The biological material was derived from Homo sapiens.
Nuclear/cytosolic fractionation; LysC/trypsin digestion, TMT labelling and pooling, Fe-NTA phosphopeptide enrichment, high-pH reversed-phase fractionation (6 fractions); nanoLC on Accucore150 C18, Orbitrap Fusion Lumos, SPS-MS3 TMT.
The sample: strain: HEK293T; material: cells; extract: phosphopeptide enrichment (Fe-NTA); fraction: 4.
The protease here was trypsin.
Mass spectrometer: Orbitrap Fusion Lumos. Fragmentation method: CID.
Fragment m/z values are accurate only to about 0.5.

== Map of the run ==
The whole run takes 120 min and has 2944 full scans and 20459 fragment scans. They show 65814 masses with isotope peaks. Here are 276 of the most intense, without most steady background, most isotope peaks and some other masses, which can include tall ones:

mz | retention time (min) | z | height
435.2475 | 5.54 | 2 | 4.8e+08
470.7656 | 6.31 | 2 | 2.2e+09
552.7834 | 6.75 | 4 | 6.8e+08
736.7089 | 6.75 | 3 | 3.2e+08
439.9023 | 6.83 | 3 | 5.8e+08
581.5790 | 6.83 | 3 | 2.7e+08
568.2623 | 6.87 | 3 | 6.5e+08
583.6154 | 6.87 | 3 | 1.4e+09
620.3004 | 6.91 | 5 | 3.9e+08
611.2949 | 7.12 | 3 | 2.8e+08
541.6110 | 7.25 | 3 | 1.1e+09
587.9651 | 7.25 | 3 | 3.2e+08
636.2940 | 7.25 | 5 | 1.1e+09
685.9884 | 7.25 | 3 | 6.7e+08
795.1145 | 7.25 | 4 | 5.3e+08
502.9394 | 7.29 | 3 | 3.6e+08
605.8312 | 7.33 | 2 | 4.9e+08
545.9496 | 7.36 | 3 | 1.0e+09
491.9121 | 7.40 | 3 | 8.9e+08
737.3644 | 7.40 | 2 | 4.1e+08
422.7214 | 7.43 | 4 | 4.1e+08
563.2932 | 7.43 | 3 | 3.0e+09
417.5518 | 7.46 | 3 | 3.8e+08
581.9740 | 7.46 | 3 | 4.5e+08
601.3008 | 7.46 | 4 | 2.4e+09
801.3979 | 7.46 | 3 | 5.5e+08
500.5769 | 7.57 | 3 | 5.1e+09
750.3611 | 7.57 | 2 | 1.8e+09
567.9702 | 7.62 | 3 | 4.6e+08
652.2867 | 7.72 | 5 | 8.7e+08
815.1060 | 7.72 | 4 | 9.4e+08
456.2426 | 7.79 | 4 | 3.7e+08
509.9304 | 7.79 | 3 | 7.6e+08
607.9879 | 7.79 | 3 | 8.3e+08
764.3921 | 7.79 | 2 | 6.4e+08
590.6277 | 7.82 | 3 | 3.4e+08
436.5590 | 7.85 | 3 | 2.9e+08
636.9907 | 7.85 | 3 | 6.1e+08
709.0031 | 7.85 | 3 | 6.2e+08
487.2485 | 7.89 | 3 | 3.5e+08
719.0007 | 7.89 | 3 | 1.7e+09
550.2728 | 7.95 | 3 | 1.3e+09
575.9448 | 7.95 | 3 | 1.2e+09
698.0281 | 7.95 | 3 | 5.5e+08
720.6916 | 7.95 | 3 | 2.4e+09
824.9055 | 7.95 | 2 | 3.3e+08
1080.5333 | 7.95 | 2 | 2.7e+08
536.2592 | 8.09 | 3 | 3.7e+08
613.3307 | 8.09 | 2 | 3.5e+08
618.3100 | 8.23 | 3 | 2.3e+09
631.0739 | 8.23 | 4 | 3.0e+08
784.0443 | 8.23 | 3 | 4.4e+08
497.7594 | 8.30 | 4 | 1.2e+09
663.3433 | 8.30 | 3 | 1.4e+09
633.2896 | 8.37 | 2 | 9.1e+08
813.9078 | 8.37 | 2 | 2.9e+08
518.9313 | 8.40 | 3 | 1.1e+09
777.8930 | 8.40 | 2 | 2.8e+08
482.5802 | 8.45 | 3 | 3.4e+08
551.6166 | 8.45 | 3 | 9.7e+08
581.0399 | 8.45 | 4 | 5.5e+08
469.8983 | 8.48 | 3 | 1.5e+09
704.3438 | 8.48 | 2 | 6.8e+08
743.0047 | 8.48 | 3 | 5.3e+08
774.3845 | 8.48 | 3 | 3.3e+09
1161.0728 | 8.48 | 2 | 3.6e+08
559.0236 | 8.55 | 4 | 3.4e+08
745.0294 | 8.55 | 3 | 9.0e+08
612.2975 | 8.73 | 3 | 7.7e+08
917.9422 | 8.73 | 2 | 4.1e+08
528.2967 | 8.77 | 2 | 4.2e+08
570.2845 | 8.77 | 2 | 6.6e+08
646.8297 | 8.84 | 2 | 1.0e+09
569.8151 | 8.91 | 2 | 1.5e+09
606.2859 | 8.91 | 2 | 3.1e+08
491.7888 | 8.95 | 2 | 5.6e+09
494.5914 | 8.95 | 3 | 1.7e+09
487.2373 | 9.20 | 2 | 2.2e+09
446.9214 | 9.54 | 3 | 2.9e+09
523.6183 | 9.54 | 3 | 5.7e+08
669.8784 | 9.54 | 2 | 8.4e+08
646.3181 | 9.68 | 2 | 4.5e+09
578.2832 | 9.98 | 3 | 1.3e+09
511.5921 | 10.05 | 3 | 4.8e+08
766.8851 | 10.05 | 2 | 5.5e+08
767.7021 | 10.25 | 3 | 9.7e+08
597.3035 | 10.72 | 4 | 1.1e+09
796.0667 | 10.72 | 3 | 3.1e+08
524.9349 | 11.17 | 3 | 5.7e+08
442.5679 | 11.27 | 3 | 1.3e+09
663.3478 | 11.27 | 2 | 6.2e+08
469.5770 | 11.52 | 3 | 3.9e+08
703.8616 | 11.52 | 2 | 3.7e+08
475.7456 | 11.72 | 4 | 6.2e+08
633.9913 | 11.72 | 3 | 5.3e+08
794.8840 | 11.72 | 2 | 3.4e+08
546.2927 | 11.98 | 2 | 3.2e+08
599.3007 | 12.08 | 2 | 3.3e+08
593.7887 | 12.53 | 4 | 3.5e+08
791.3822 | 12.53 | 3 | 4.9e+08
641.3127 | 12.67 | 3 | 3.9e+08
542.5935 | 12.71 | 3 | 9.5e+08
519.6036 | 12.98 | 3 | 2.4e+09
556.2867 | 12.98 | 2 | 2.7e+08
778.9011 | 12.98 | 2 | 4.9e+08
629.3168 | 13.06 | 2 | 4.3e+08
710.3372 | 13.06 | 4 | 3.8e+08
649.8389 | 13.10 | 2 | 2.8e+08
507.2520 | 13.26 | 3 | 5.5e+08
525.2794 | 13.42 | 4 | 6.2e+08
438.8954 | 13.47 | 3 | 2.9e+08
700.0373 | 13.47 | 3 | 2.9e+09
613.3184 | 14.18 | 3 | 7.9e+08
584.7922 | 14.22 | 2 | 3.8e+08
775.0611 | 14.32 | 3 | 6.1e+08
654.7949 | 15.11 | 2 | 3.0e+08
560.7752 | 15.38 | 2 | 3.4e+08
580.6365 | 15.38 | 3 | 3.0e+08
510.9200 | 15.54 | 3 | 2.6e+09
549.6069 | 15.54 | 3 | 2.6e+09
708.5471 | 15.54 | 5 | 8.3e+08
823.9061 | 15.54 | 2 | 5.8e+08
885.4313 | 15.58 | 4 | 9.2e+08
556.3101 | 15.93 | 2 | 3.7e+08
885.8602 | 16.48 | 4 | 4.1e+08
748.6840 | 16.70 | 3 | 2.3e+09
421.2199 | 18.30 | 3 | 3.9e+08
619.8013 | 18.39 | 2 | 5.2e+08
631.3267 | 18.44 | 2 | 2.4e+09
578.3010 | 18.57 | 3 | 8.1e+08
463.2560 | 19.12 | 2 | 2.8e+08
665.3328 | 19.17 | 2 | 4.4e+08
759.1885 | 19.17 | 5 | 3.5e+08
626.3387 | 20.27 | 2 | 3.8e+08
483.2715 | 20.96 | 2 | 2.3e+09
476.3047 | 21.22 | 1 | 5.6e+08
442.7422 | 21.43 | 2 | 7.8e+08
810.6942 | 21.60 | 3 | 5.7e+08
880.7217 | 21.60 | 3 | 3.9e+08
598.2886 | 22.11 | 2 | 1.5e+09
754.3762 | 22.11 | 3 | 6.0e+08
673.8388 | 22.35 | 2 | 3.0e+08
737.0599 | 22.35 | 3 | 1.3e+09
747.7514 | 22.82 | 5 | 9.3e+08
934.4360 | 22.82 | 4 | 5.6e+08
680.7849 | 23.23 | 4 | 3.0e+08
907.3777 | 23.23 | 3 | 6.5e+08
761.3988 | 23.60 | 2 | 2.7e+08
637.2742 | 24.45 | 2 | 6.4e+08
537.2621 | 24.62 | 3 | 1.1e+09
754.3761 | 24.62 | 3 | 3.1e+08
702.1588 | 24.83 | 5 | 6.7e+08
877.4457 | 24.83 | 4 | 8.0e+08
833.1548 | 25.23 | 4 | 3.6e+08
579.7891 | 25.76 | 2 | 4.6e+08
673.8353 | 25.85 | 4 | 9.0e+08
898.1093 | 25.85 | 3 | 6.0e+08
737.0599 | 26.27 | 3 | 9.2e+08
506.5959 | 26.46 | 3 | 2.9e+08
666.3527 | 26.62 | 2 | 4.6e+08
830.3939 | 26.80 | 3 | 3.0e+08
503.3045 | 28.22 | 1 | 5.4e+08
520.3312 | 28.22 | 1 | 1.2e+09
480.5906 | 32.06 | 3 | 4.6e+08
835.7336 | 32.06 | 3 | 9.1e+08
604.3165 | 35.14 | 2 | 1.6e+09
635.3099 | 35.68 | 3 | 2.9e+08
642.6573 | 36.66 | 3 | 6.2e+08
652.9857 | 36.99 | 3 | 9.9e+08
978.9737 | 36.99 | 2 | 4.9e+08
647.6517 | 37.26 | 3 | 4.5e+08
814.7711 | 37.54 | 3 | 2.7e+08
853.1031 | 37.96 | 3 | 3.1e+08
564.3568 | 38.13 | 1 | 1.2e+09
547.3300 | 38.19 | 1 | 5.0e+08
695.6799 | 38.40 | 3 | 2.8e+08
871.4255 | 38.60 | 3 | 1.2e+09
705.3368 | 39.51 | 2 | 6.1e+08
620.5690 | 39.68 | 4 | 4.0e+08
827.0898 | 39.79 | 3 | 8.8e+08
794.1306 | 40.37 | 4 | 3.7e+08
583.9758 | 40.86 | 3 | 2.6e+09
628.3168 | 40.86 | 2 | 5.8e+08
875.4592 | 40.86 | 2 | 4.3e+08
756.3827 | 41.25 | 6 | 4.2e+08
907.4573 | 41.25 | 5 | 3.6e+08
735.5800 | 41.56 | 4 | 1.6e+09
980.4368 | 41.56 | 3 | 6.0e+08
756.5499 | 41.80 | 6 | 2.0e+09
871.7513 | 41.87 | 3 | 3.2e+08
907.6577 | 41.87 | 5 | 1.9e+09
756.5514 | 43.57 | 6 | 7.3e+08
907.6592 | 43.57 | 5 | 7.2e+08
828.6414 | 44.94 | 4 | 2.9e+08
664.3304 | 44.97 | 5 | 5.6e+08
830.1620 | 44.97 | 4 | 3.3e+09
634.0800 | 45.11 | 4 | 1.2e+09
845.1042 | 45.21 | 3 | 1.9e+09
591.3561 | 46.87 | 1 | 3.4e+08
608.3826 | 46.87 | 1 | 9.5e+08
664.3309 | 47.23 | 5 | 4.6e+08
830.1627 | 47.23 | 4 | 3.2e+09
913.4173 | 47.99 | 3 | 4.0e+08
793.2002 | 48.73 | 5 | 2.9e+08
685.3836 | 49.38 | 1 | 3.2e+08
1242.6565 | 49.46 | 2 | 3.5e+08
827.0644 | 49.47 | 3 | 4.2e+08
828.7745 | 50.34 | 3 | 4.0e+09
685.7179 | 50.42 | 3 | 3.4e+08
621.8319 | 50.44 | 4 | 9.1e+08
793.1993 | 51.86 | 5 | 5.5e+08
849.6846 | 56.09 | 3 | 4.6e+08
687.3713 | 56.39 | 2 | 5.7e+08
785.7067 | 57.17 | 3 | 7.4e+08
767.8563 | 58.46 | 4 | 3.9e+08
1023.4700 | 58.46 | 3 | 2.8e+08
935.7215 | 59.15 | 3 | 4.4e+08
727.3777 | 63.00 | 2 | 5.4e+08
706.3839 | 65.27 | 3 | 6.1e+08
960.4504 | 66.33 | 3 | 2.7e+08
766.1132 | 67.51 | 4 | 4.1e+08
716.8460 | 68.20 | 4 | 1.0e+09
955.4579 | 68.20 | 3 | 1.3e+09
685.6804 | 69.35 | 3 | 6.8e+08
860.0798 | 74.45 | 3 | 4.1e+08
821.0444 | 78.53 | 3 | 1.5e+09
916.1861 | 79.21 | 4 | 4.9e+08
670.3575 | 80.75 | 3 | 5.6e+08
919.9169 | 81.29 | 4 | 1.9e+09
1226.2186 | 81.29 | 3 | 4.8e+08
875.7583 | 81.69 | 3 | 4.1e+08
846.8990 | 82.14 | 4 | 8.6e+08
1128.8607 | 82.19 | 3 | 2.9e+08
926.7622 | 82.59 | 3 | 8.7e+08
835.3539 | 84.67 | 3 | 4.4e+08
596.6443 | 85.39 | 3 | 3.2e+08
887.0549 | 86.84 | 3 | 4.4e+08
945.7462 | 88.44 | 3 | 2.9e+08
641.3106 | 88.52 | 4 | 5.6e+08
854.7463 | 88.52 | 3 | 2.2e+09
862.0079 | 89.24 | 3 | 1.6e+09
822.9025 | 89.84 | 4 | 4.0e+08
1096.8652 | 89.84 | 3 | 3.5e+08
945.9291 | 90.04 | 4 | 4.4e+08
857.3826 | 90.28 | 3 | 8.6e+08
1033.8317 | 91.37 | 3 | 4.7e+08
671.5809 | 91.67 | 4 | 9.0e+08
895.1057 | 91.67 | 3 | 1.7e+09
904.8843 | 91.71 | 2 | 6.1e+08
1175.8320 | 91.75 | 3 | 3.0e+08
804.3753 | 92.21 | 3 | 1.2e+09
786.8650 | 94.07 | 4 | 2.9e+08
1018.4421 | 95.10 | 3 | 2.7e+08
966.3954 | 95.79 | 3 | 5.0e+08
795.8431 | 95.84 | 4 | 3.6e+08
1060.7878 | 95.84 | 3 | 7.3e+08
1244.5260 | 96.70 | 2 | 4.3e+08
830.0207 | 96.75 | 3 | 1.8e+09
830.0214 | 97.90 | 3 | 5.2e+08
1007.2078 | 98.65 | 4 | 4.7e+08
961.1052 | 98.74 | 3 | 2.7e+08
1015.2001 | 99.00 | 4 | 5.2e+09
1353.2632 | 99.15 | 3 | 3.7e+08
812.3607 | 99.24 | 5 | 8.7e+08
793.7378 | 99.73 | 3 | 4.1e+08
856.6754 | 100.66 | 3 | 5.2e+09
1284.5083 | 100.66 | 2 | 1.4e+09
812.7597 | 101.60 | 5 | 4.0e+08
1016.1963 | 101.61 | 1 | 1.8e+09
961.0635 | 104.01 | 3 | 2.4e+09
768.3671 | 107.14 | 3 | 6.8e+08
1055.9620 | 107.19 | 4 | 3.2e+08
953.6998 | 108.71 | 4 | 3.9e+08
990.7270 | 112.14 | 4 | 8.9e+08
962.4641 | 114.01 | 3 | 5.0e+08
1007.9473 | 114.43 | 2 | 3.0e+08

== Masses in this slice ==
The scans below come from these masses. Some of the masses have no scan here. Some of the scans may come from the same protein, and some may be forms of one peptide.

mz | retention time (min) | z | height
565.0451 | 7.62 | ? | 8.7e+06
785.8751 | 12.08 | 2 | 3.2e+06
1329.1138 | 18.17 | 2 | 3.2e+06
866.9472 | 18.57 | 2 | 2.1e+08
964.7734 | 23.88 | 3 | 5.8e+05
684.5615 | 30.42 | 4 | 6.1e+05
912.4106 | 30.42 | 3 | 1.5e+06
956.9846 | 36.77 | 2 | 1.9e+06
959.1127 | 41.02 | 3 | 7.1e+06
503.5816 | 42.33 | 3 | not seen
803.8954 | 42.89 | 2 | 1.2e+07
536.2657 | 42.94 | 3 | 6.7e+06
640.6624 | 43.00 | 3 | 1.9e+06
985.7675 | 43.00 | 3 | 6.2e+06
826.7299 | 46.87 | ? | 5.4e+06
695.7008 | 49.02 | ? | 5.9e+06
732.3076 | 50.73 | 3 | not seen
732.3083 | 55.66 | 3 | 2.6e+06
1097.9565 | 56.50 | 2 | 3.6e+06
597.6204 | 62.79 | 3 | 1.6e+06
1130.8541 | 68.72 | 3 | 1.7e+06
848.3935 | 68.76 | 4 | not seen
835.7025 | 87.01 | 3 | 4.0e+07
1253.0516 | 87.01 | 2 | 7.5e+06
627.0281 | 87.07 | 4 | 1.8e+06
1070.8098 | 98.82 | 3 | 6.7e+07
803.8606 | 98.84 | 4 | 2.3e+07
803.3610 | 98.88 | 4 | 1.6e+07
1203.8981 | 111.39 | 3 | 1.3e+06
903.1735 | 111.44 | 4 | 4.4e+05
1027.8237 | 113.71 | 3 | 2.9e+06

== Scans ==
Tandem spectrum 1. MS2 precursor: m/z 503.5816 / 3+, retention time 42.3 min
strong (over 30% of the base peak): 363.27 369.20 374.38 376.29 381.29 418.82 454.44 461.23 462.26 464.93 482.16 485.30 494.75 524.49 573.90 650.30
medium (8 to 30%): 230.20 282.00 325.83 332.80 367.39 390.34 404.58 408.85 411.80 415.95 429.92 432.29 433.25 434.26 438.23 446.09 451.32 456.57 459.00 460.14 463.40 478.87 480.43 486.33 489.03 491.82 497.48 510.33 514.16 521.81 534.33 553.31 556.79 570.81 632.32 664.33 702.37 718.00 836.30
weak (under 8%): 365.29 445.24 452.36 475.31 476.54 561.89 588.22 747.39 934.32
Leading candidate: (tmt)-GYYS(ph)PGIVSTR 85%
From: General transcription factor 3C polypeptide 1 (GTF3C1, Q12789)
Ion assignments:
- 363.27: y3
- 462.26: y4
- 632.32: y6
- 365.29: y7++
- 934.32: b6
- 524.49: b7++
- 573.90: b8++
- 445.24: y4-NH3
- 432.29: b2-H2O
- 390.34: b5-H3PO4++
- 418.82: b6-H3PO4++
- 475.31: b7-H3PO4++
- 463.40: y4 isotope

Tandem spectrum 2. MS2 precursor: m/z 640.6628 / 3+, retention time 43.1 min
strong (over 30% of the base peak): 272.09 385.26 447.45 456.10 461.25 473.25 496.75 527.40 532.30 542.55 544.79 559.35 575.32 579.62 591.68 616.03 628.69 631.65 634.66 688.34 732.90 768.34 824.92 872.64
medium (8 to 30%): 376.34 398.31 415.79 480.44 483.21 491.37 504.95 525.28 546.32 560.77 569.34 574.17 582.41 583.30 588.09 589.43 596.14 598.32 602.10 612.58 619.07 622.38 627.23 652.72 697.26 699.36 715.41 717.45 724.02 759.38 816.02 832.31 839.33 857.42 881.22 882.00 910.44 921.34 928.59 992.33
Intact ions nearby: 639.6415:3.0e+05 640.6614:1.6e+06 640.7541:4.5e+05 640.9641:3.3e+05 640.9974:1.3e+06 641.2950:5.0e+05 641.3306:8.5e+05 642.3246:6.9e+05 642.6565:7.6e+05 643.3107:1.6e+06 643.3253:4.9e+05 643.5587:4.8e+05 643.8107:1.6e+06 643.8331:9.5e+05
Leading candidate: (tmt)-GEAGT(ph)PVAAGTTAAAIPR 99%
From: Numb-like protein (NUMBL, Q9Y6R0)
Ion assignments:
- 272.09: y2
- 385.26: y3
- 456.10: y4
- 527.40: y5
- 699.36: y7
- 857.42: y9
- 928.59: y10
- 717.45: y15++
- 921.34: b7
- 992.33: b8
- 532.30: b9++
- 560.77: b10++
- 732.90: b14++
- 768.34: b15++
- 824.92: b16++
- 627.23: b5-H3PO4
- 483.21: b9-H3PO4++
- 724.02: b14-H2O++
- 816.02: b16-H2O++
- 598.32: y6 or y13++
- 697.26: b13++ or a5
- 634.66: precursor-H2O+++

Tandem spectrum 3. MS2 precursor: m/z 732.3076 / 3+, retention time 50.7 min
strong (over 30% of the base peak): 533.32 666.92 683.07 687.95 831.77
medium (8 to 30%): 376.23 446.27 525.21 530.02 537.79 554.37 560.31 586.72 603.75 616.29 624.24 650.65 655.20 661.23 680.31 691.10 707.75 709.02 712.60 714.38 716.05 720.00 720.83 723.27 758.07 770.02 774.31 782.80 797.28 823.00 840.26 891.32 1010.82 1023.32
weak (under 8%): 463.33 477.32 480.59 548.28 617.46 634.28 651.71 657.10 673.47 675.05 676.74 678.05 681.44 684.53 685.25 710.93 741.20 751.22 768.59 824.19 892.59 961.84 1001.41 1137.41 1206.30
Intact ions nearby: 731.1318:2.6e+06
Leading candidate: (tmt)-SANNT(ph)PENS(ph)PNFPNFR 98%
From: Bromodomain adjacent to zinc finger domain protein 1A (BAZ1A, Q9NRL2)
Ion assignments:
- 533.32: y4
- 680.31: y5
- 891.32: y7
- 446.27: y7++
- 530.02: y8++
- 586.72: y9++
- 616.29: b4
- 797.28: b5
- 1023.32: b7
- 1137.41: b8
- 831.77: b12++
- 1010.82: b15++
- 537.79: y9-H3PO4++
- 741.20: y12-H3PO4++
- 560.31: b8-H2O++
- 603.75: b9-H3PO4++
- 782.80: b12-H3PO4++
- 823.00: b12-H2O++
- 961.84: b15-H3PO4++
- 617.46: b4 isotope
- 681.44: y5 isotope

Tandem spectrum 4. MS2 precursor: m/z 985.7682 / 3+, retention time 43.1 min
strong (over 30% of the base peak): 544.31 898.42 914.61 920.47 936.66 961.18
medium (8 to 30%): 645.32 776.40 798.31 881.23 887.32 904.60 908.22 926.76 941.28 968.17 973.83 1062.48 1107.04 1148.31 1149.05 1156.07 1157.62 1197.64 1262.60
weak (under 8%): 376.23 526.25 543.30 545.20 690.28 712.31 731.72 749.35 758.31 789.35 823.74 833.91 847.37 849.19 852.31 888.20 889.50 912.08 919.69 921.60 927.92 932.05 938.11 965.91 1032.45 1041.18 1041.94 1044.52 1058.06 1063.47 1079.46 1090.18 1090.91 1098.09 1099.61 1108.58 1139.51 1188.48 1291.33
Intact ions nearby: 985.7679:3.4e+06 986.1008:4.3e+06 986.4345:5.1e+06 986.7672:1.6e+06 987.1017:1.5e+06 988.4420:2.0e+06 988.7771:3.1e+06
Leading candidate: (tmt)-RAS(ph)WAS(ph)ENGETDAEGTQMTPAK(tmt) 85%; else (tmt)-RAS(ph)WASENGET(ph)DAEGTQMTPAK(tmt) 10%
From: General transcription factor 3C polypeptide 1 (GTF3C1, Q12789)
Ion assignments (first sequence):
- 376.23: y1
- 544.31: y3
- 645.32: y4
- 776.40: y5
- 904.60: y6
- 1062.48: y8
- 1262.60: y10
- 847.37: b12++
- 1156.07: b18++
- 758.31: y5-H2O
- 1044.52: y8-H2O
- 526.25: b3-H3PO4
- 712.31: b4-H3PO4
- 1079.46: b7-H3PO4
- 690.28: b10-H3PO4++
- 798.31: b12-H3PO4++
- 833.91: b13-H3PO4++
- 898.42: b14-H3PO4++
- 926.76: b15-H3PO4++
- 1107.04: b18-H3PO4++
- 1197.64: b19-H2O++
- 1157.62: b19-H3PO4++ or y19-H2O++
- 545.20: y3 isotope
- 1063.47: y8 isotope

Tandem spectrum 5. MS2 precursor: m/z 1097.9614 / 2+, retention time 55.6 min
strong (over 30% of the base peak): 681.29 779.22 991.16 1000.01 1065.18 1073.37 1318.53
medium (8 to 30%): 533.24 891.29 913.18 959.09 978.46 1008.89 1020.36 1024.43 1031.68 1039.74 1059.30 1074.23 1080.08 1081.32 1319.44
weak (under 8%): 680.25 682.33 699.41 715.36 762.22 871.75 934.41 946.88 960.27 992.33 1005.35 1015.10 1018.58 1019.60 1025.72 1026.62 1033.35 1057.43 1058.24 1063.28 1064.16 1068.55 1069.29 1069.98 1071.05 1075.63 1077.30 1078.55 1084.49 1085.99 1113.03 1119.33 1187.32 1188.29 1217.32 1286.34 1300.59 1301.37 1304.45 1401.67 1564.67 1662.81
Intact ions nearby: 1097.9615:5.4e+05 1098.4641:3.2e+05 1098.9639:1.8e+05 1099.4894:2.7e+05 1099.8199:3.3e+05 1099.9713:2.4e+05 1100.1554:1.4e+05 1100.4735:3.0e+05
Leading candidate: (tmt)-S(ph)ANNT(ph)PENSPNFPNFR 90%
From: Bromodomain adjacent to zinc finger domain protein 1A (BAZ1A, Q9NRL2)
Ion assignments:
- 533.24: y4
- 680.25: y5
- 978.46: y8
- 1318.53: y11
- 1217.32: b8
- 1304.45: b9
- 1300.59: y11-H2O
- 1401.67: y12-H3PO4
- 779.22: b5-H3PO4
- 1005.35: b7-H3PO4
- 1119.33: b8-H3PO4
- 1286.34: b9-H2O
- 1564.67: b12-H3PO4
- 1319.44: y11 isotope

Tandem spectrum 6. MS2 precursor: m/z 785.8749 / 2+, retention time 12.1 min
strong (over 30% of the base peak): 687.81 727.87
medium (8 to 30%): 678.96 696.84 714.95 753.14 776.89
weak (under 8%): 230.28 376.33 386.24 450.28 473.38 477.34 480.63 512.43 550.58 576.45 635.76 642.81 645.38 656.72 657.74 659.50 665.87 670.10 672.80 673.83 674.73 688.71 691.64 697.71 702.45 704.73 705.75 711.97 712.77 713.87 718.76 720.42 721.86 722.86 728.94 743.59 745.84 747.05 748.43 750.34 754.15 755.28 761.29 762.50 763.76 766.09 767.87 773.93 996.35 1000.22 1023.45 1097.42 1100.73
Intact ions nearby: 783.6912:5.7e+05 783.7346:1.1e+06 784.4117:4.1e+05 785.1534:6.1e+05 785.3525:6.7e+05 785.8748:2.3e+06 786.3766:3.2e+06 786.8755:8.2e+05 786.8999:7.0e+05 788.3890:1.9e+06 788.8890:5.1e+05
Leading candidate: (tmt)-RGS(ph)MSS(ph)VTK(tmt) 50%; else (tmt)-RGSMS(ph)S(ph)VTK(tmt) 30%; else (tmt)-RGS(ph)MS(ph)SVTK(tmt) 5%
From: Semaphorin-6A (SEMA6A, Q9H2E6)
Ion assignments (first sequence):
- 376.33: y1
- 645.38: y4-H3PO4
- 776.89: precursor-H2O++

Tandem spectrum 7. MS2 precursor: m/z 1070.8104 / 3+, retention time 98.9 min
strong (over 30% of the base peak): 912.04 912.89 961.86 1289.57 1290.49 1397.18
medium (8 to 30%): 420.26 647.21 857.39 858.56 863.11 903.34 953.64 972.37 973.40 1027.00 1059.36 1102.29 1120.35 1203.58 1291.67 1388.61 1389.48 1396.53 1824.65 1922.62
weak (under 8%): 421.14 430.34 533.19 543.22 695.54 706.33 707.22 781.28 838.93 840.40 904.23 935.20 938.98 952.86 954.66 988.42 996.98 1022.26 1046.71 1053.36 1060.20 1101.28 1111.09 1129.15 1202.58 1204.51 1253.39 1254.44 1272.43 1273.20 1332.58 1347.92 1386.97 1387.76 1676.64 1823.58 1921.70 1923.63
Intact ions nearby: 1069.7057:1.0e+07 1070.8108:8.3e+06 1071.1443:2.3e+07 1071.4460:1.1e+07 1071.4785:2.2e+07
Leading candidate: (tmt)-TVLYNDDS(ph)DNDNFVSTEDPLNLGTSR 90%; else (tmt)-TVLY(ph)NDDSDNDNFVSTEDPLNLGTSR 5%
From: Bromodomain and WD repeat-containing protein 3 (BRWD3, Q6RI45)
Ion assignments (first sequence):
- 420.26: y4
- 533.19: y5
- 647.21: y6
- 857.39: y8
- 972.37: y9
- 1202.58: y11
- 1289.57: y12
- 1388.61: y13
- 1253.39: y22++
- 430.34: b2
- 543.22: b3
- 706.33: b4
- 1332.58: b9
- 781.28: b11++
- 912.04: b13++
- 1921.70: b14
- 961.86: b14++
- 1120.35: b17++
- 1396.53: b22++
- 840.40: y8-NH3
- 1272.43: y12-NH3
- 988.42: y18-H2O++
- 863.11: b13-H3PO4++
- 1111.09: b17-H2O++
- 1290.49: b21-H3PO4++
- 903.34: b13-H2O++ or b13-NH3++
- 1389.48: y13 isotope
- 1922.62: b14 isotope

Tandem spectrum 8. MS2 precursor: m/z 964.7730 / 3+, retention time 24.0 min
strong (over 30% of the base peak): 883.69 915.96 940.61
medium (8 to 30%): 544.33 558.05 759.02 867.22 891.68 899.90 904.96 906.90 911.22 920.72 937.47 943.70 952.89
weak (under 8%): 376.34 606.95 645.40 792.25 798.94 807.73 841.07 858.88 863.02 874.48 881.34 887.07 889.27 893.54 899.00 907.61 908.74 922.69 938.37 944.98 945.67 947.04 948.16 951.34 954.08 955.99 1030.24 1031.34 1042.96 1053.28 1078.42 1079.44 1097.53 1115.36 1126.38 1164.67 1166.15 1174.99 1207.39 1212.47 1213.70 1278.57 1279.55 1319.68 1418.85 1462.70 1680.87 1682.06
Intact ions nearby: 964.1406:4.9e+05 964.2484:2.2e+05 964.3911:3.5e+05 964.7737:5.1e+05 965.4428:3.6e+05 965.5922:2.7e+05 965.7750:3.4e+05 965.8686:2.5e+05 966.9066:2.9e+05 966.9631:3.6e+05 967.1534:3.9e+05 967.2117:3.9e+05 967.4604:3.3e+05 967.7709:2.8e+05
Leading candidate: (tmt)-RASWAS(ph)EN(deam)GETDAEGTQM(ox)TPAK(tmt) 85%
From: General transcription factor 3C polypeptide 1 (GTF3C1, Q12789)
Ion assignments:
- 376.34: y1
- 645.40: y4
- 920.72: y6
- 1078.42: y8
- 1278.57: y10
- 1680.87: y14
- 841.07: y14++
- 1097.53: b7
- 1212.47: b8
- 606.95: b8++
- 807.73: b12++
- 951.34: b6-NH3
- 558.05: b8-H3PO4++
- 759.02: b12-H3PO4++
- 858.88: b14-H3PO4++
- 544.33: y3 or b3
- 1279.55: y10 isotope
- 1682.06: y14 isotope

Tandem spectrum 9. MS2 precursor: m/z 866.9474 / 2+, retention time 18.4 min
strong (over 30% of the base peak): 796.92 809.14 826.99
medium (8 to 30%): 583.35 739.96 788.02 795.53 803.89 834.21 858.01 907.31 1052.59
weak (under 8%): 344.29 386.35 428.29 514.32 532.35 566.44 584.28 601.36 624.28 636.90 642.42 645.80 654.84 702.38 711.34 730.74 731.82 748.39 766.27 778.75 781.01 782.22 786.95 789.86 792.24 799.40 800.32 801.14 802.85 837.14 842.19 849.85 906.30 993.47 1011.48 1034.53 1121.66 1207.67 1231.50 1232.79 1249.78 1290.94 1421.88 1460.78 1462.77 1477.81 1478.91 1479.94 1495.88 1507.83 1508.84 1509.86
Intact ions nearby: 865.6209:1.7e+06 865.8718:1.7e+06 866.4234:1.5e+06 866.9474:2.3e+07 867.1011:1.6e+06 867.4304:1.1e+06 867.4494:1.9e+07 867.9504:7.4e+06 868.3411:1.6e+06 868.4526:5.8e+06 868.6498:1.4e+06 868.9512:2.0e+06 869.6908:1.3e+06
Leading candidate: (tmt)-RQSPEPSPVT(ph)LGR 80%; else (tmt)-RQSPEPS(ph)PVTLGR 20%
From: Bromodomain adjacent to zinc finger domain protein 1A (BAZ1A, Q9NRL2)
Ion assignments (first sequence):
- 809.14: y7
- 514.32: b2
- 826.99: b5
- 1011.48: b7
- 1207.67: b9
- 624.28: y6-H3PO4
- 711.34: y7-H3PO4
- 792.24: y7-NH3
- 1034.53: y10-H3PO4
- 583.35: b3-H2O
- 907.31: b6-NH3
- 993.47: b7-H2O
- 645.80: b10-H3PO4++
- 702.38: b11-H3PO4++
- 1460.78: b12-H3PO4
- 730.74: b12-H3PO4++
- 799.40: a5
- 858.01: precursor-H2O++

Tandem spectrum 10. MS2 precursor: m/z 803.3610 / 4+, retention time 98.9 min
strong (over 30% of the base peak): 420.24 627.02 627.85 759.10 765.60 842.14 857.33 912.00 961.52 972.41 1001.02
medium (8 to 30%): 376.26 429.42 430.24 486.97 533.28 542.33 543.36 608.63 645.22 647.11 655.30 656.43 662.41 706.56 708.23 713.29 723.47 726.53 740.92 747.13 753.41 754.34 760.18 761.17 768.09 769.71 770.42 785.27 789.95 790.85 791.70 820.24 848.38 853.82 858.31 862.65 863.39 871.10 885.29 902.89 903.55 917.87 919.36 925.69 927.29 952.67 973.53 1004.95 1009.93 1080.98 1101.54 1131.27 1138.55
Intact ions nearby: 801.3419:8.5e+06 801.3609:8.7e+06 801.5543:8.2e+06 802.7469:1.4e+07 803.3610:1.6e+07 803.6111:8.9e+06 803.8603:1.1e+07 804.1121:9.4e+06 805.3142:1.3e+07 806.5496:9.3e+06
The same neutral mass as scan 7, at another charge and at about the same time. Recurring here: scan 7's b4, b13++, b14++, y4, y5, y6, y8 and y9.
Leading candidate: (tmt)-TVLYNDDS(ph)DNDNFVSTEDPLNLGTSR 90%
From: Bromodomain and WD repeat-containing protein 3 (BRWD3, Q6RI45)
Ion assignments:
- 420.24: y4
- 533.28: y5
- 647.11: y6
- 857.33: y8
- 429.42: y8++
- 972.41: y9
- 1101.54: y10
- 1080.98: y19++
- 1138.55: y20++
- 543.36: b3
- 706.56: b4
- 912.00: b13++
- 961.52: b14++
- 1004.95: b15++
- 858.31: y8 isotope
- 973.53: y9 isotope

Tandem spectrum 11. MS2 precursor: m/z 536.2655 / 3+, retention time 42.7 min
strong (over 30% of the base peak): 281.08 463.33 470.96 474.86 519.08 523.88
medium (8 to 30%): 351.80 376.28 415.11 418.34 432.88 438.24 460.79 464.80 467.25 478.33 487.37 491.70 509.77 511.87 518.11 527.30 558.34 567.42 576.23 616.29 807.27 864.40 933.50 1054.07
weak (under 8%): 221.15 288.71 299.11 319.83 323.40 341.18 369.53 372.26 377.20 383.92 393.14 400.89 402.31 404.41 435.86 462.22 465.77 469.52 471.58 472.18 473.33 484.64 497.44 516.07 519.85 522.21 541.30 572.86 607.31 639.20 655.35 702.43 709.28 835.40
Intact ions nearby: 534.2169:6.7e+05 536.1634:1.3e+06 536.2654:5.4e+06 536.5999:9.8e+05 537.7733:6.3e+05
Leading candidate: (tmt)-ELS(ph)PAGS(ph)ISK(tmt) 99%
From: Poly(A)-specific ribonuclease PARN (PARN, O95453)
Ion assignments:
- 376.28: y1
- 463.33: y2
- 576.23: y3
- 288.71: y3++
- 372.26: y4++
- 400.89: y5++
- 484.64: y7++
- 639.20: b3
- 807.27: b5
- 864.40: b6
- 432.88: b6++
- 572.86: b8++
- 558.34: y3-H2O
- 323.40: y4-H3PO4++
- 702.43: y5-H3PO4
- 351.80: y5-H3PO4++
- 435.86: y7-H3PO4++
- 519.08: y8-H3PO4++
- 541.30: b3-H3PO4
- 709.28: b5-H3PO4
- 383.92: b6-H3PO4++
- 933.50: b7-H3PO4
- 467.25: b7-H3PO4++
- 523.88: b8-H3PO4++
- 567.42: b9-H3PO4++
- 377.20: y1 isotope

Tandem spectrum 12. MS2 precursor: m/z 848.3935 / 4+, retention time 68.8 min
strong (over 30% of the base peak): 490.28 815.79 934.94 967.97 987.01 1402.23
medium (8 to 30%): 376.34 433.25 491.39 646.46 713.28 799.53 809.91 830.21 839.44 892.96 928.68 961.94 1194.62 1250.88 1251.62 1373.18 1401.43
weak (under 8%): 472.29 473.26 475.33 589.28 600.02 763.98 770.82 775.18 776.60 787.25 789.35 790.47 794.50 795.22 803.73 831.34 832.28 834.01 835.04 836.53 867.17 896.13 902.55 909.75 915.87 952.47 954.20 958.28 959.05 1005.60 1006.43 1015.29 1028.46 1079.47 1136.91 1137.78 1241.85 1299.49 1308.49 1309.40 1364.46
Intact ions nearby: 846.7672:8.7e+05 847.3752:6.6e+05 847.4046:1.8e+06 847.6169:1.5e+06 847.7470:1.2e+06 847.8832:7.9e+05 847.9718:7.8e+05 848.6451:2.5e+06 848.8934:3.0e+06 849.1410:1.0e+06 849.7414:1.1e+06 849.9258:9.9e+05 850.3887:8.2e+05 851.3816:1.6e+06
Leading candidate: (tmt)-SLGK(tmt)DGS(ph)LEDDEDEEDDLDEGVGGK(tmt) 85%; else (tmt)-S(ph)LGK(tmt)DGSLEDDEDEEDDLDEGVGGK(tmt) 10%
From: General transcription factor 3C polypeptide 1 (GTF3C1, Q12789)
Ion assignments (first sequence):
- 376.34: y1
- 433.25: y2
- 490.28: y3
- 589.28: y4
- 646.46: y5
- 713.28: b9++
- 892.96: b12++
- 1079.47: b15++
- 1136.91: b16++
- 1194.62: b17++
- 1250.88: b18++
- 1308.49: b19++
- 1373.18: b20++
- 1401.43: b21++
- 472.29: y3-H2O
- 473.26: y3-NH3
- 600.02: b8-H3PO4++
- 491.39: y3 isotope

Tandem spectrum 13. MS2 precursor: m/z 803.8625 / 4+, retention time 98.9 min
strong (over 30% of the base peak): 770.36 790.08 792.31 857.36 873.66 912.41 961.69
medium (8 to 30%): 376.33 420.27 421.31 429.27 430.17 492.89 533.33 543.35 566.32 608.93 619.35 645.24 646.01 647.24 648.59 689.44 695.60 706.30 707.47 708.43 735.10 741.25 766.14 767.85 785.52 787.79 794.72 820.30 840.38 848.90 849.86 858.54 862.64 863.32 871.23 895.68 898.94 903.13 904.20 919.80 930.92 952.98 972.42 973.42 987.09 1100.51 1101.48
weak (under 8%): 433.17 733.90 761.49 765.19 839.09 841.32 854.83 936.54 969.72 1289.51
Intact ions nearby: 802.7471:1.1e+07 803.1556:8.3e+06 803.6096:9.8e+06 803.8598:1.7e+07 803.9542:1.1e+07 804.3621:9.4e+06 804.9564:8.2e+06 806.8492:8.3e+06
Leading candidate: (tmt)-TVLYNDDS(ph)DNDNFVSTEDPLNLGTSR at M+2 35%; else (tmt)-TVLYN(deam)DDS(ph)DNDNFVSTEDPLNLGTSR at M+1 15%; else (tmt)-TVLYNDDS(ph)DN(deam)DNFVSTEDPLNLGTSR at M+1 15%; else (tmt)-TVLYNDDS(ph)DNDN(deam)FVSTEDPLNLGTSR at M+1 10%
From: Bromodomain and WD repeat-containing protein 3 (BRWD3, Q6RI45), if the peptide is right
Ion assignments (first sequence):
- 533.33: y5
- 647.24: y6
- 857.36: y8
- 429.27: y8++
- 972.42: y9
- 1101.48: y10
- 1289.51: y12
- 645.24: y12++
- 543.35: b3
- 706.30: b4
- 820.30: b5
- 961.69: b14++
- 840.38: y8-NH3
- 863.32: b13-H3PO4++
- 707.47: b4 isotope
- 841.32: y8-NH3 isotope
- 858.54: y8 isotope
- 973.42: y9 isotope

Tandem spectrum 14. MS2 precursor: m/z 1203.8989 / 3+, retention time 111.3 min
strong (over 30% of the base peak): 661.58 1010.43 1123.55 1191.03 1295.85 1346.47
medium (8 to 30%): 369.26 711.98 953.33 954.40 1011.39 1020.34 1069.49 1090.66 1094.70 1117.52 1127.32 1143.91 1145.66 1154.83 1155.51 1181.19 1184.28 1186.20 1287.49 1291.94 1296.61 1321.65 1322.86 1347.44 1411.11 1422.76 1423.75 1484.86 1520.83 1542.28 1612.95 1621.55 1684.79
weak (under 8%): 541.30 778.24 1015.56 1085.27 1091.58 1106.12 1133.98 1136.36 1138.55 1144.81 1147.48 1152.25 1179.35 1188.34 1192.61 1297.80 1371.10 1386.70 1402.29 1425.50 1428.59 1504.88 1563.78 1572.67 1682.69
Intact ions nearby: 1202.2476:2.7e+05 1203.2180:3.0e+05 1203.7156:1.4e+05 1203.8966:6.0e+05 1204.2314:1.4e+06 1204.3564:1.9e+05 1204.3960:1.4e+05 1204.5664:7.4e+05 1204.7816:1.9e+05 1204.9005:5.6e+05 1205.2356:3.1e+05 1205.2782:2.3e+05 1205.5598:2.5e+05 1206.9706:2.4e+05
Leading candidate: (ac)-AEPTSDFETPIGWHAS(ph)PELTPTLGPLSDTAPPR 98%
From: FMR1-interacting protein NUFIP1 (NUFIP1, Q9UHK0)
Ion assignments:
- 369.26: y3
- 541.30: y5
- 953.33: y9
- 1010.43: y10
- 1123.55: y11
- 1321.65: y13
- 661.58: y13++
- 1422.76: y14
- 711.98: y14++
- 1069.49: y20++
- 1191.03: y22++
- 1295.85: y24++
- 1346.47: y25++
- 1411.11: y26++
- 1684.79: y31++
- 1020.34: b9
- 1287.49: b12
- 1094.70: b19++
- 1621.55: b30++
- 1428.59: b27-H3PO4++
- 1572.67: b30-H3PO4++
- 954.40: y9 isotope
- 1011.39: y10 isotope
- 1423.75: y14 isotope

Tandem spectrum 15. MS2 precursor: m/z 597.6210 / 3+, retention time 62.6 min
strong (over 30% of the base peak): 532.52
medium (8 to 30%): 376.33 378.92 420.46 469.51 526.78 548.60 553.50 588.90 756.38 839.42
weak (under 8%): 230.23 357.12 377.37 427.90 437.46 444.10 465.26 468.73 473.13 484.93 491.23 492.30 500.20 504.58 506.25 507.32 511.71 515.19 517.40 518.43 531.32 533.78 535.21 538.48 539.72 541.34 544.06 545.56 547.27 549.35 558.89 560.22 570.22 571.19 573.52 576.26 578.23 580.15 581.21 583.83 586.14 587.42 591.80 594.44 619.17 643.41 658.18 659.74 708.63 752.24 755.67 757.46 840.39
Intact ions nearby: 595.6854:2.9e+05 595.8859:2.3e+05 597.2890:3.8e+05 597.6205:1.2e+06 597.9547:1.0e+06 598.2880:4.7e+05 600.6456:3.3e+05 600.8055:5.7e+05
Leading candidate: (tmt)-FEIHT(ph)PVS(ph)DK(tmt) 99%
From: Transcription termination factor 1 (TTF1, Q15361)
Ion assignments:
- 376.33: y1
- 491.23: y2
- 658.18: y3
- 643.41: y8++
- 506.25: b2
- 756.38: b4
- 560.22: y3-H3PO4
- 594.44: y8-H3PO4++
- 839.42: b5-H3PO4
- 420.46: b5-H3PO4++
- 378.92: b4++ or y5-H3PO4++
- 469.51: b5++ or y6-H3PO4++
- 377.37: y1 isotope
- 492.30: y2 isotope
- 507.32: b2 isotope
- 840.39: b5-H3PO4 isotope

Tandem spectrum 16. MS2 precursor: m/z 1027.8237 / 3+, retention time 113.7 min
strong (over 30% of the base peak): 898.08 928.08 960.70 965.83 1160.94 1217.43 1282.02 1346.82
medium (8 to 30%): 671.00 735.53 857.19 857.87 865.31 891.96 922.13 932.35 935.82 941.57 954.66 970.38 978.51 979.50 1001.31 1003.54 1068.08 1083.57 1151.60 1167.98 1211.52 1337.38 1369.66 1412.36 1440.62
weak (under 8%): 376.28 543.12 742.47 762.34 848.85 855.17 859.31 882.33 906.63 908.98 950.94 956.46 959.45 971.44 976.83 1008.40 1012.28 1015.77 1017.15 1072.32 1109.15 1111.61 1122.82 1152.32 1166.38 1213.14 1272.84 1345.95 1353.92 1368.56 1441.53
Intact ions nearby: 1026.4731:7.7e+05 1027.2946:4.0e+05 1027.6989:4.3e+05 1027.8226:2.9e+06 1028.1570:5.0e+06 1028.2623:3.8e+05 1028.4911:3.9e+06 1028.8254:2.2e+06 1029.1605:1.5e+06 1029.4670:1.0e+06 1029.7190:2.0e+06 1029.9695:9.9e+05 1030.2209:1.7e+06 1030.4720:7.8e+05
Leading candidate: (tmt)-AIEQADLLQEEDES(ph)PRSVLEEMGLA 95%
From: AP-1 complex subunit sigma-1A (AP1S1, P61966)
Ion assignments:
- 762.34: y7
- 1368.56: y12
- 935.82: y16++
- 543.12: b3
- 742.47: b5
- 970.38: b7
- 1083.57: b8
- 1211.52: b9
- 735.53: b11++
- 857.87: b13++
- 1160.94: b18++
- 1217.43: b19++
- 1282.02: b20++
- 1345.95: b21++
- 1440.62: b23++
- 950.94: y17-H3PO4++
- 891.96: b14-H3PO4++
- 1111.61: b18-H3PO4++
- 1151.60: b18-H2O++
- 1167.98: b19-H3PO4++
- 671.00: b10++ or b4
- 1337.38: b21-H2O++ or b21-NH3++
- 971.44: b7 isotope

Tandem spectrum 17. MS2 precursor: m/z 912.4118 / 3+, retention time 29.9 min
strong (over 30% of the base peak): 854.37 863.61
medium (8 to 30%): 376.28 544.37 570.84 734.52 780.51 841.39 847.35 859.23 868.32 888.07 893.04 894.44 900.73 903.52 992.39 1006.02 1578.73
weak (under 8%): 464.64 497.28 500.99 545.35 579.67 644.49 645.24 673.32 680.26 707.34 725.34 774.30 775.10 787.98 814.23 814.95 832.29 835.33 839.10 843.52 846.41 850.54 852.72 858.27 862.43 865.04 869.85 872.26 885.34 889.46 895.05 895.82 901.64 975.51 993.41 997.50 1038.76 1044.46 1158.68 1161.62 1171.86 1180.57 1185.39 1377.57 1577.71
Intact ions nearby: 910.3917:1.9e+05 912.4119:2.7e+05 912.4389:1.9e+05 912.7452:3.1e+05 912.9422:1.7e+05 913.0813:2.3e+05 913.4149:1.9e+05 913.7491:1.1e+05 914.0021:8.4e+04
Leading candidate: (tmt)-ASWASENGETDAEGTQM(ox)T(ph)PAK(tmt) 99%
From: General transcription factor 3C polypeptide 1 (GTF3C1, Q12789)
Ion assignments:
- 376.28: y1
- 544.37: y3
- 725.34: y4
- 500.99: y6++
- 1158.68: y8
- 644.49: y9++
- 787.98: y12++
- 975.51: b7
- 1161.62: b9
- 1377.57: b11
- 1577.71: b13
- 868.32: b15++
- 1006.02: b17++
- 1180.57: b20++
- 707.34: y4-H2O
- 774.30: y5-H3PO4
- 854.37: y5-H2O
- 780.51: b13-H2O++
- 859.23: b15-H2O++
- 545.35: y3 isotope

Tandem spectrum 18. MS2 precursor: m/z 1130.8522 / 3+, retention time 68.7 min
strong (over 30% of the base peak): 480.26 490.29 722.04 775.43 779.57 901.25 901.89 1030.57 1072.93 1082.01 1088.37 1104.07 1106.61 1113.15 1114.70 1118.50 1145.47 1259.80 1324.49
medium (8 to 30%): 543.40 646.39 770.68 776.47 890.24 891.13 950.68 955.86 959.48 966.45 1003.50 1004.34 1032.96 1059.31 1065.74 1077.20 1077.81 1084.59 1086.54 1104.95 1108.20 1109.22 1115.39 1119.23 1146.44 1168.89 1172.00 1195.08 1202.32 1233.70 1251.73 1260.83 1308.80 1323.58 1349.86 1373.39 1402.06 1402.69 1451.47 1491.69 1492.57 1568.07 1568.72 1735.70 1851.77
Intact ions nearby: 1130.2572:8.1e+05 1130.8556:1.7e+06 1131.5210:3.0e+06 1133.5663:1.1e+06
Same neutral mass as scan 12, at another charge and at about the same time. Recurring here: scan 12's b19++, b20++, y3 and y5.
Leading candidate: (tmt)-SLGK(tmt)DGS(ph)LEDDEDEEDDLDEGVGGK(tmt) 65%; else (tmt)-S(ph)LGK(tmt)DGSLEDDEDEEDDLDEGVGGK(tmt) 30%
From: General transcription factor 3C polypeptide 1 (GTF3C1, Q12789)
Ion assignments (first sequence):
- 490.29: y3
- 646.39: y5
- 775.43: y6
- 890.24: y7
- 1003.50: y8
- 1118.50: y9
- 1233.70: y10
- 1491.69: y12
- 1735.70: y14
- 959.48: b5
- 480.26: b5++
- 950.68: b13++
- 1308.80: b19++
- 1373.39: b20++
- 1451.47: b22++
- 543.40: b7-H3PO4++
- 722.04: b10-H3PO4++
- 779.57: b11-H3PO4++
- 901.25: b13-H3PO4++
- 966.45: b14-H3PO4++
- 1030.57: b15-H3PO4++
- 1088.37: b16-H3PO4++
- 1145.47: b17-H3PO4++
- 1202.32: b18-H3PO4++
- 1259.80: b19-H3PO4++
- 1324.49: b20-H3PO4++
- 1402.06: b22-H3PO4++ or b21++
- 776.47: y6 isotope

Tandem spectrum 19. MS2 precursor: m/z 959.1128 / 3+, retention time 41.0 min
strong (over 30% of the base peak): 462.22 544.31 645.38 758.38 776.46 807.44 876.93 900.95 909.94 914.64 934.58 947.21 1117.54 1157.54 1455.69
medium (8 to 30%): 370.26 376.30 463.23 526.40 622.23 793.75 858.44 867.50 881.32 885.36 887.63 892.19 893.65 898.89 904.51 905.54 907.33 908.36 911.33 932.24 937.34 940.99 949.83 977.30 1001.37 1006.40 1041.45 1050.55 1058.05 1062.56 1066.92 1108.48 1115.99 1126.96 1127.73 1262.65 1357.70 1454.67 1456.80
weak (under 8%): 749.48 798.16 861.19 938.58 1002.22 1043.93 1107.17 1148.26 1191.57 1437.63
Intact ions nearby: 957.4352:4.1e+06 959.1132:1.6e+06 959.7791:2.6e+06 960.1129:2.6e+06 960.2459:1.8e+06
Relative to scan 4, the neutral mass is about 79.97 Da lighter. The peaks in common include scan 4's y1, y3, y4, y5, y6, y8 and y10. Shifted by that mass, divided by the ion's charge: that scan's b12++ to 807.44, b18++ to 1115.99.
Leading candidate: (tmt)-RAS(ph)WASENGETDAEGTQMTPAK(tmt) 75%; else (tmt)-RASWASENGET(ph)DAEGTQMTPAK(tmt) 15%; else (tmt)-RASWAS(ph)ENGETDAEGTQMTPAK(tmt) 10%
From: General transcription factor 3C polypeptide 1 (GTF3C1, Q12789)
Ion assignments (first sequence):
- 376.30: y1
- 544.31: y3
- 645.38: y4
- 776.46: y5
- 904.51: y6
- 1062.56: y8
- 1191.57: y9
- 1262.65: y10
- 1126.96: y19++
- 881.32: b5
- 807.44: b12++
- 907.33: b14++
- 1050.55: b17++
- 1115.99: b18++
- 858.44: b14-H3PO4++
- 937.34: b16-H3PO4++
- 1001.37: b17-H3PO4++
- 1041.45: b17-H2O++
- 1066.92: b18-H3PO4++
- 1107.17: b18-H2O++
- 1117.54: b19-H3PO4++
- 1157.54: b19-H2O++
- 526.40: b3-H3PO4 or y3-H2O
- 758.38: b12-H3PO4++ or y5-H2O

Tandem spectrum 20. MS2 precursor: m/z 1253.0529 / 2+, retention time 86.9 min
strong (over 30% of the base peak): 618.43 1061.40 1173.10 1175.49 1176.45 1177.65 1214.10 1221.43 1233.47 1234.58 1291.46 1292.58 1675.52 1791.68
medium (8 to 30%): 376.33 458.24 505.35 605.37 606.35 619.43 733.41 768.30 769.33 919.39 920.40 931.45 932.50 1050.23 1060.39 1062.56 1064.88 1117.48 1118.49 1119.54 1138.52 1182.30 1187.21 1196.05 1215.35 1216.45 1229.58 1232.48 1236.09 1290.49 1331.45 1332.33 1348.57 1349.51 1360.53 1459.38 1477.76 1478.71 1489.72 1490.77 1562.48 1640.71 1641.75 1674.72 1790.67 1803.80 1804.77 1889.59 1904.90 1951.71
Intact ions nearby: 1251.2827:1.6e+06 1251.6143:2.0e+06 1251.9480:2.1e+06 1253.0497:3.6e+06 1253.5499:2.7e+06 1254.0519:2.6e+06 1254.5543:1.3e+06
Leading candidate: (tmt)-DIFYYEDDS(ph)EGEDIEK(tmt) 99%
From: Transcription termination factor 1 (TTF1, Q15361)
Ion assignments:
- 376.33: y1
- 505.35: y2
- 618.43: y3
- 733.41: y4
- 919.39: y6
- 458.24: b2
- 605.37: b3
- 768.30: b4
- 931.45: b5
- 1060.39: b6
- 1175.49: b7
- 1290.49: b8
- 1117.48: y8-H3PO4
- 1232.48: y9-H3PO4
- 1674.72: b12-H3PO4
- 1118.49: y8-H3PO4 isotope

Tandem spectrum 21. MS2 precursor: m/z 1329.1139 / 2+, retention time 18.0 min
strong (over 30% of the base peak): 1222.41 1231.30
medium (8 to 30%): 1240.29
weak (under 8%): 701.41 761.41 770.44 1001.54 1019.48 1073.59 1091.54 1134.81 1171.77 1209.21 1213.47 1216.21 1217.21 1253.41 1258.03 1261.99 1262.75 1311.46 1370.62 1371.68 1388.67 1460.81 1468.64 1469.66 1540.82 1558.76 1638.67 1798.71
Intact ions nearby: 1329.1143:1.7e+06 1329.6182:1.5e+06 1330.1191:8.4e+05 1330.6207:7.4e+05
Leading candidate: (tmt)-K(tmt)NS(ph)STDQGS(ph)DEEGSLQK(tmt) 65%; else (tmt)-K(tmt)NSS(ph)TDQGS(ph)DEEGSLQK(tmt) 20%
From: General transcription factor 3C polypeptide 1 (GTF3C1, Q12789)
Ion assignments (first sequence):
- 761.41: y5
- 1019.48: y7
- 1171.77: b6
- 1638.67: b10
- 1001.54: y7-H2O
- 1388.67: y11-H3PO4
- 1469.66: y11-NH3
- 770.44: b3-H3PO4
- 1073.59: b6-H3PO4
- 1540.82: b10-H3PO4
- 1798.71: b12-H3PO4

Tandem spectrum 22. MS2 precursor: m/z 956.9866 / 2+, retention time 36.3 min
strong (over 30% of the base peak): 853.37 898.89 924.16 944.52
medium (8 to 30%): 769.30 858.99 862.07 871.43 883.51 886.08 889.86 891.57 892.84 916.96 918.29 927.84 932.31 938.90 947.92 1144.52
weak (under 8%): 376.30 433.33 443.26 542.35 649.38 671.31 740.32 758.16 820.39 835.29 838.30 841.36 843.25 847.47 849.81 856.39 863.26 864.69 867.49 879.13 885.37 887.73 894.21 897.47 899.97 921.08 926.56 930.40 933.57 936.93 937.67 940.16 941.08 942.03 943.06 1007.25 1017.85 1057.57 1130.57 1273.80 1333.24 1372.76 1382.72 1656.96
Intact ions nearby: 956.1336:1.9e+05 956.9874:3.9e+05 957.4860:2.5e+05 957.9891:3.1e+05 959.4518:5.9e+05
Leading candidate: (tmt)-GSS(ph)VESLPPTSEGK(tmt) 60%; else (tmt)-GS(ph)SVESLPPTSEGK(tmt) 35%
From: Mitogen-activated protein kinase kinase kinase 7 (MAP3K7, O43318)
Ion assignments (first sequence):
- 376.30: y1
- 433.33: y2
- 649.38: y4
- 847.47: y6
- 944.52: y7
- 1057.57: y8
- 1144.52: y9
- 1273.80: y10
- 1372.76: y11
- 769.30: b5
- 856.39: b6
- 926.56: y7-H2O
- 443.26: b3-H3PO4
- 542.35: b4-H3PO4
- 671.31: b5-H3PO4
- 758.16: b6-H3PO4
- 838.30: b6-H2O
- 871.43: b7-H3PO4
- 1382.72: b12-H3PO4
- 947.92: precursor-H2O++

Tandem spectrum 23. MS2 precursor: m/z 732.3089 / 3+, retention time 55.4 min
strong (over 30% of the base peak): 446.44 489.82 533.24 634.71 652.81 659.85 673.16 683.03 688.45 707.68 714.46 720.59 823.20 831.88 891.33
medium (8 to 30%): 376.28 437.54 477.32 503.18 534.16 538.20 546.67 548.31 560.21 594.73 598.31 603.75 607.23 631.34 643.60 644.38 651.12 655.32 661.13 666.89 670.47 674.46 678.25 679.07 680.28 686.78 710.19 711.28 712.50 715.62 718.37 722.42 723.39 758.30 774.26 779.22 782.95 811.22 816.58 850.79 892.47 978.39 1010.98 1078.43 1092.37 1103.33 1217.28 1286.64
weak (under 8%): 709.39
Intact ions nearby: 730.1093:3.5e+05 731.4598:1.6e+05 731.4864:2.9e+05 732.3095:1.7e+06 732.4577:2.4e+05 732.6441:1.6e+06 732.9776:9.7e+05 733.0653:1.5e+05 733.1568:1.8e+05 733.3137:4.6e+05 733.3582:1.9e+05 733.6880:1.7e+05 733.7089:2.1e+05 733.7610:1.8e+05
Same neutral mass as scan 5, in a different charge state and at about the same time. The peaks in common include that scan's b8, y4, y5 and y8.
Leading candidate: (tmt)-S(ph)ANNT(ph)PENSPNFPNFR 99%
From: Bromodomain adjacent to zinc finger domain protein 1A (BAZ1A, Q9NRL2)
Ion assignments:
- 533.24: y4
- 680.28: y5
- 891.33: y7
- 446.44: y7++
- 978.39: y8
- 489.82: y8++
- 1092.37: y9
- 546.67: y9++
- 659.85: y11++
- 1103.33: b7
- 1217.28: b8
- 652.81: b9++
- 831.88: b12++
- 1010.98: b15++
- 598.31: b4-H3PO4
- 678.25: b4-H2O
- 779.22: b5-H3PO4
- 560.21: b8-H3PO4++
- 603.75: b9-H3PO4++
- 709.39: b11-H3PO4++
- 782.95: b12-H3PO4++
- 758.30: b11++ or y13-H3PO4++
- 534.16: y4 isotope
- 892.47: y7 isotope

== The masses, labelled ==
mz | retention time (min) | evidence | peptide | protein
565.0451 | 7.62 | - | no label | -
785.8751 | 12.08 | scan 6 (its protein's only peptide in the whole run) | (tmt)-RGS(ph)MSS(ph)VTK(tmt) (site uncertain) | SEMA6A (rests on one peptide)
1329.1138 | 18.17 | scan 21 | (tmt)-K(tmt)NS(ph)STDQGS(ph)DEEGSLQK(tmt) (site uncertain) | GTF3C1
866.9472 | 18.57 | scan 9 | (tmt)-RQSPEPSPVT(ph)LGR (site uncertain) | BAZ1A
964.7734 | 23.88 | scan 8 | (tmt)-RASWAS(ph)EN(deam)GETDAEGTQM(ox)TPAK(tmt) | GTF3C1
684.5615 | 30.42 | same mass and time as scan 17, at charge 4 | (tmt)-ASWASENGETDAEGTQM(ox)T(ph)PAK(tmt) | GTF3C1
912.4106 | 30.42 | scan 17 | (tmt)-ASWASENGETDAEGTQM(ox)T(ph)PAK(tmt) | GTF3C1
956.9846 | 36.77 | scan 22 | (tmt)-GSS(ph)VESLPPTSEGK(tmt) (site uncertain) | MAP3K7
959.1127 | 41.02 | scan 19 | (tmt)-RAS(ph)WASENGETDAEGTQMTPAK(tmt) (site uncertain) | GTF3C1
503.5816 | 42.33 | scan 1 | (tmt)-GYYS(ph)PGIVSTR | GTF3C1
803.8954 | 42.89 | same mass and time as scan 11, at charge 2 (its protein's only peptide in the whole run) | (tmt)-ELS(ph)PAGS(ph)ISK(tmt) | PARN (rests on one peptide)
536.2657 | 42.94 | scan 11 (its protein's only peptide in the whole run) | (tmt)-ELS(ph)PAGS(ph)ISK(tmt) | PARN (rests on one peptide)
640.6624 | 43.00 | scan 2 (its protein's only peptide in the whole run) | (tmt)-GEAGT(ph)PVAAGTTAAAIPR | NUMBL (rests on one peptide)
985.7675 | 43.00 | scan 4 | (tmt)-RAS(ph)WAS(ph)ENGETDAEGTQMTPAK(tmt) (site uncertain) | GTF3C1
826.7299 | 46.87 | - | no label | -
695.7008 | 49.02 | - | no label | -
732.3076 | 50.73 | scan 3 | (tmt)-SANNT(ph)PENS(ph)PNFPNFR | BAZ1A
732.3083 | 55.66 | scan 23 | (tmt)-S(ph)ANNT(ph)PENSPNFPNFR | BAZ1A
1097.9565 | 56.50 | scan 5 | (tmt)-S(ph)ANNT(ph)PENSPNFPNFR | BAZ1A
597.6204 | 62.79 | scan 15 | (tmt)-FEIHT(ph)PVS(ph)DK(tmt) | TTF1
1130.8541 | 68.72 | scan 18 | (tmt)-SLGK(tmt)DGS(ph)LEDDEDEEDDLDEGVGGK(tmt) (site uncertain) | GTF3C1
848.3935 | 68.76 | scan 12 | (tmt)-SLGK(tmt)DGS(ph)LEDDEDEEDDLDEGVGGK(tmt) (site uncertain) | GTF3C1
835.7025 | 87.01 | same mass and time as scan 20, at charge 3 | (tmt)-DIFYYEDDS(ph)EGEDIEK(tmt) | TTF1
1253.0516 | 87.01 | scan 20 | (tmt)-DIFYYEDDS(ph)EGEDIEK(tmt) | TTF1
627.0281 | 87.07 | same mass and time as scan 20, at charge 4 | (tmt)-DIFYYEDDS(ph)EGEDIEK(tmt) | TTF1
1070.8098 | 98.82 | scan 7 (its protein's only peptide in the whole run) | (tmt)-TVLYNDDS(ph)DNDNFVSTEDPLNLGTSR (site uncertain) | BRWD3 (rests on one peptide)
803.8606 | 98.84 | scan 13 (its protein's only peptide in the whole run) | (tmt)-TVLYNDDS(ph)DNDNFVSTEDPLNLGTSR at M+2 (only a guess) | BRWD3, if the peptide is right (rests on one peptide)
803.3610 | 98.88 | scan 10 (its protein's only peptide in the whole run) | (tmt)-TVLYNDDS(ph)DNDNFVSTEDPLNLGTSR | BRWD3 (rests on one peptide)
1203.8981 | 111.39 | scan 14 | (ac)-AEPTSDFETPIGWHAS(ph)PELTPTLGPLSDTAPPR | NUFIP1
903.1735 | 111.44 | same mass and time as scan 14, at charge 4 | (ac)-AEPTSDFETPIGWHAS(ph)PELTPTLGPLSDTAPPR | NUFIP1
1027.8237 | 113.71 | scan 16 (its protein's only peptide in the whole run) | (tmt)-AIEQADLLQEEDES(ph)PRSVLEEMGLA | AP1S1 (rests on one peptide)

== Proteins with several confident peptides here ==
- Scans 1, 4, 8, 12, 17, 18, 19 and 21: 5 peptides of General transcription factor 3C polypeptide 1 (GTF3C1, Q12789). These scans cover residues 1060-1076, 1605-1629, 1650-1660 and 1863-1884 of its 2109 residues.
- Scans 3, 5, 9 and 23: 2 peptides of Bromodomain adjacent to zinc finger domain protein 1A (BAZ1A, Q9NRL2). These scans cover residues 1363-1378 and 1411-1423 of its 1556 residues.
- Scans 15 and 20: 2 peptides of Transcription termination factor 1 (TTF1, Q15361). These scans cover residues 8-17 and 864-879 of its 905 residues.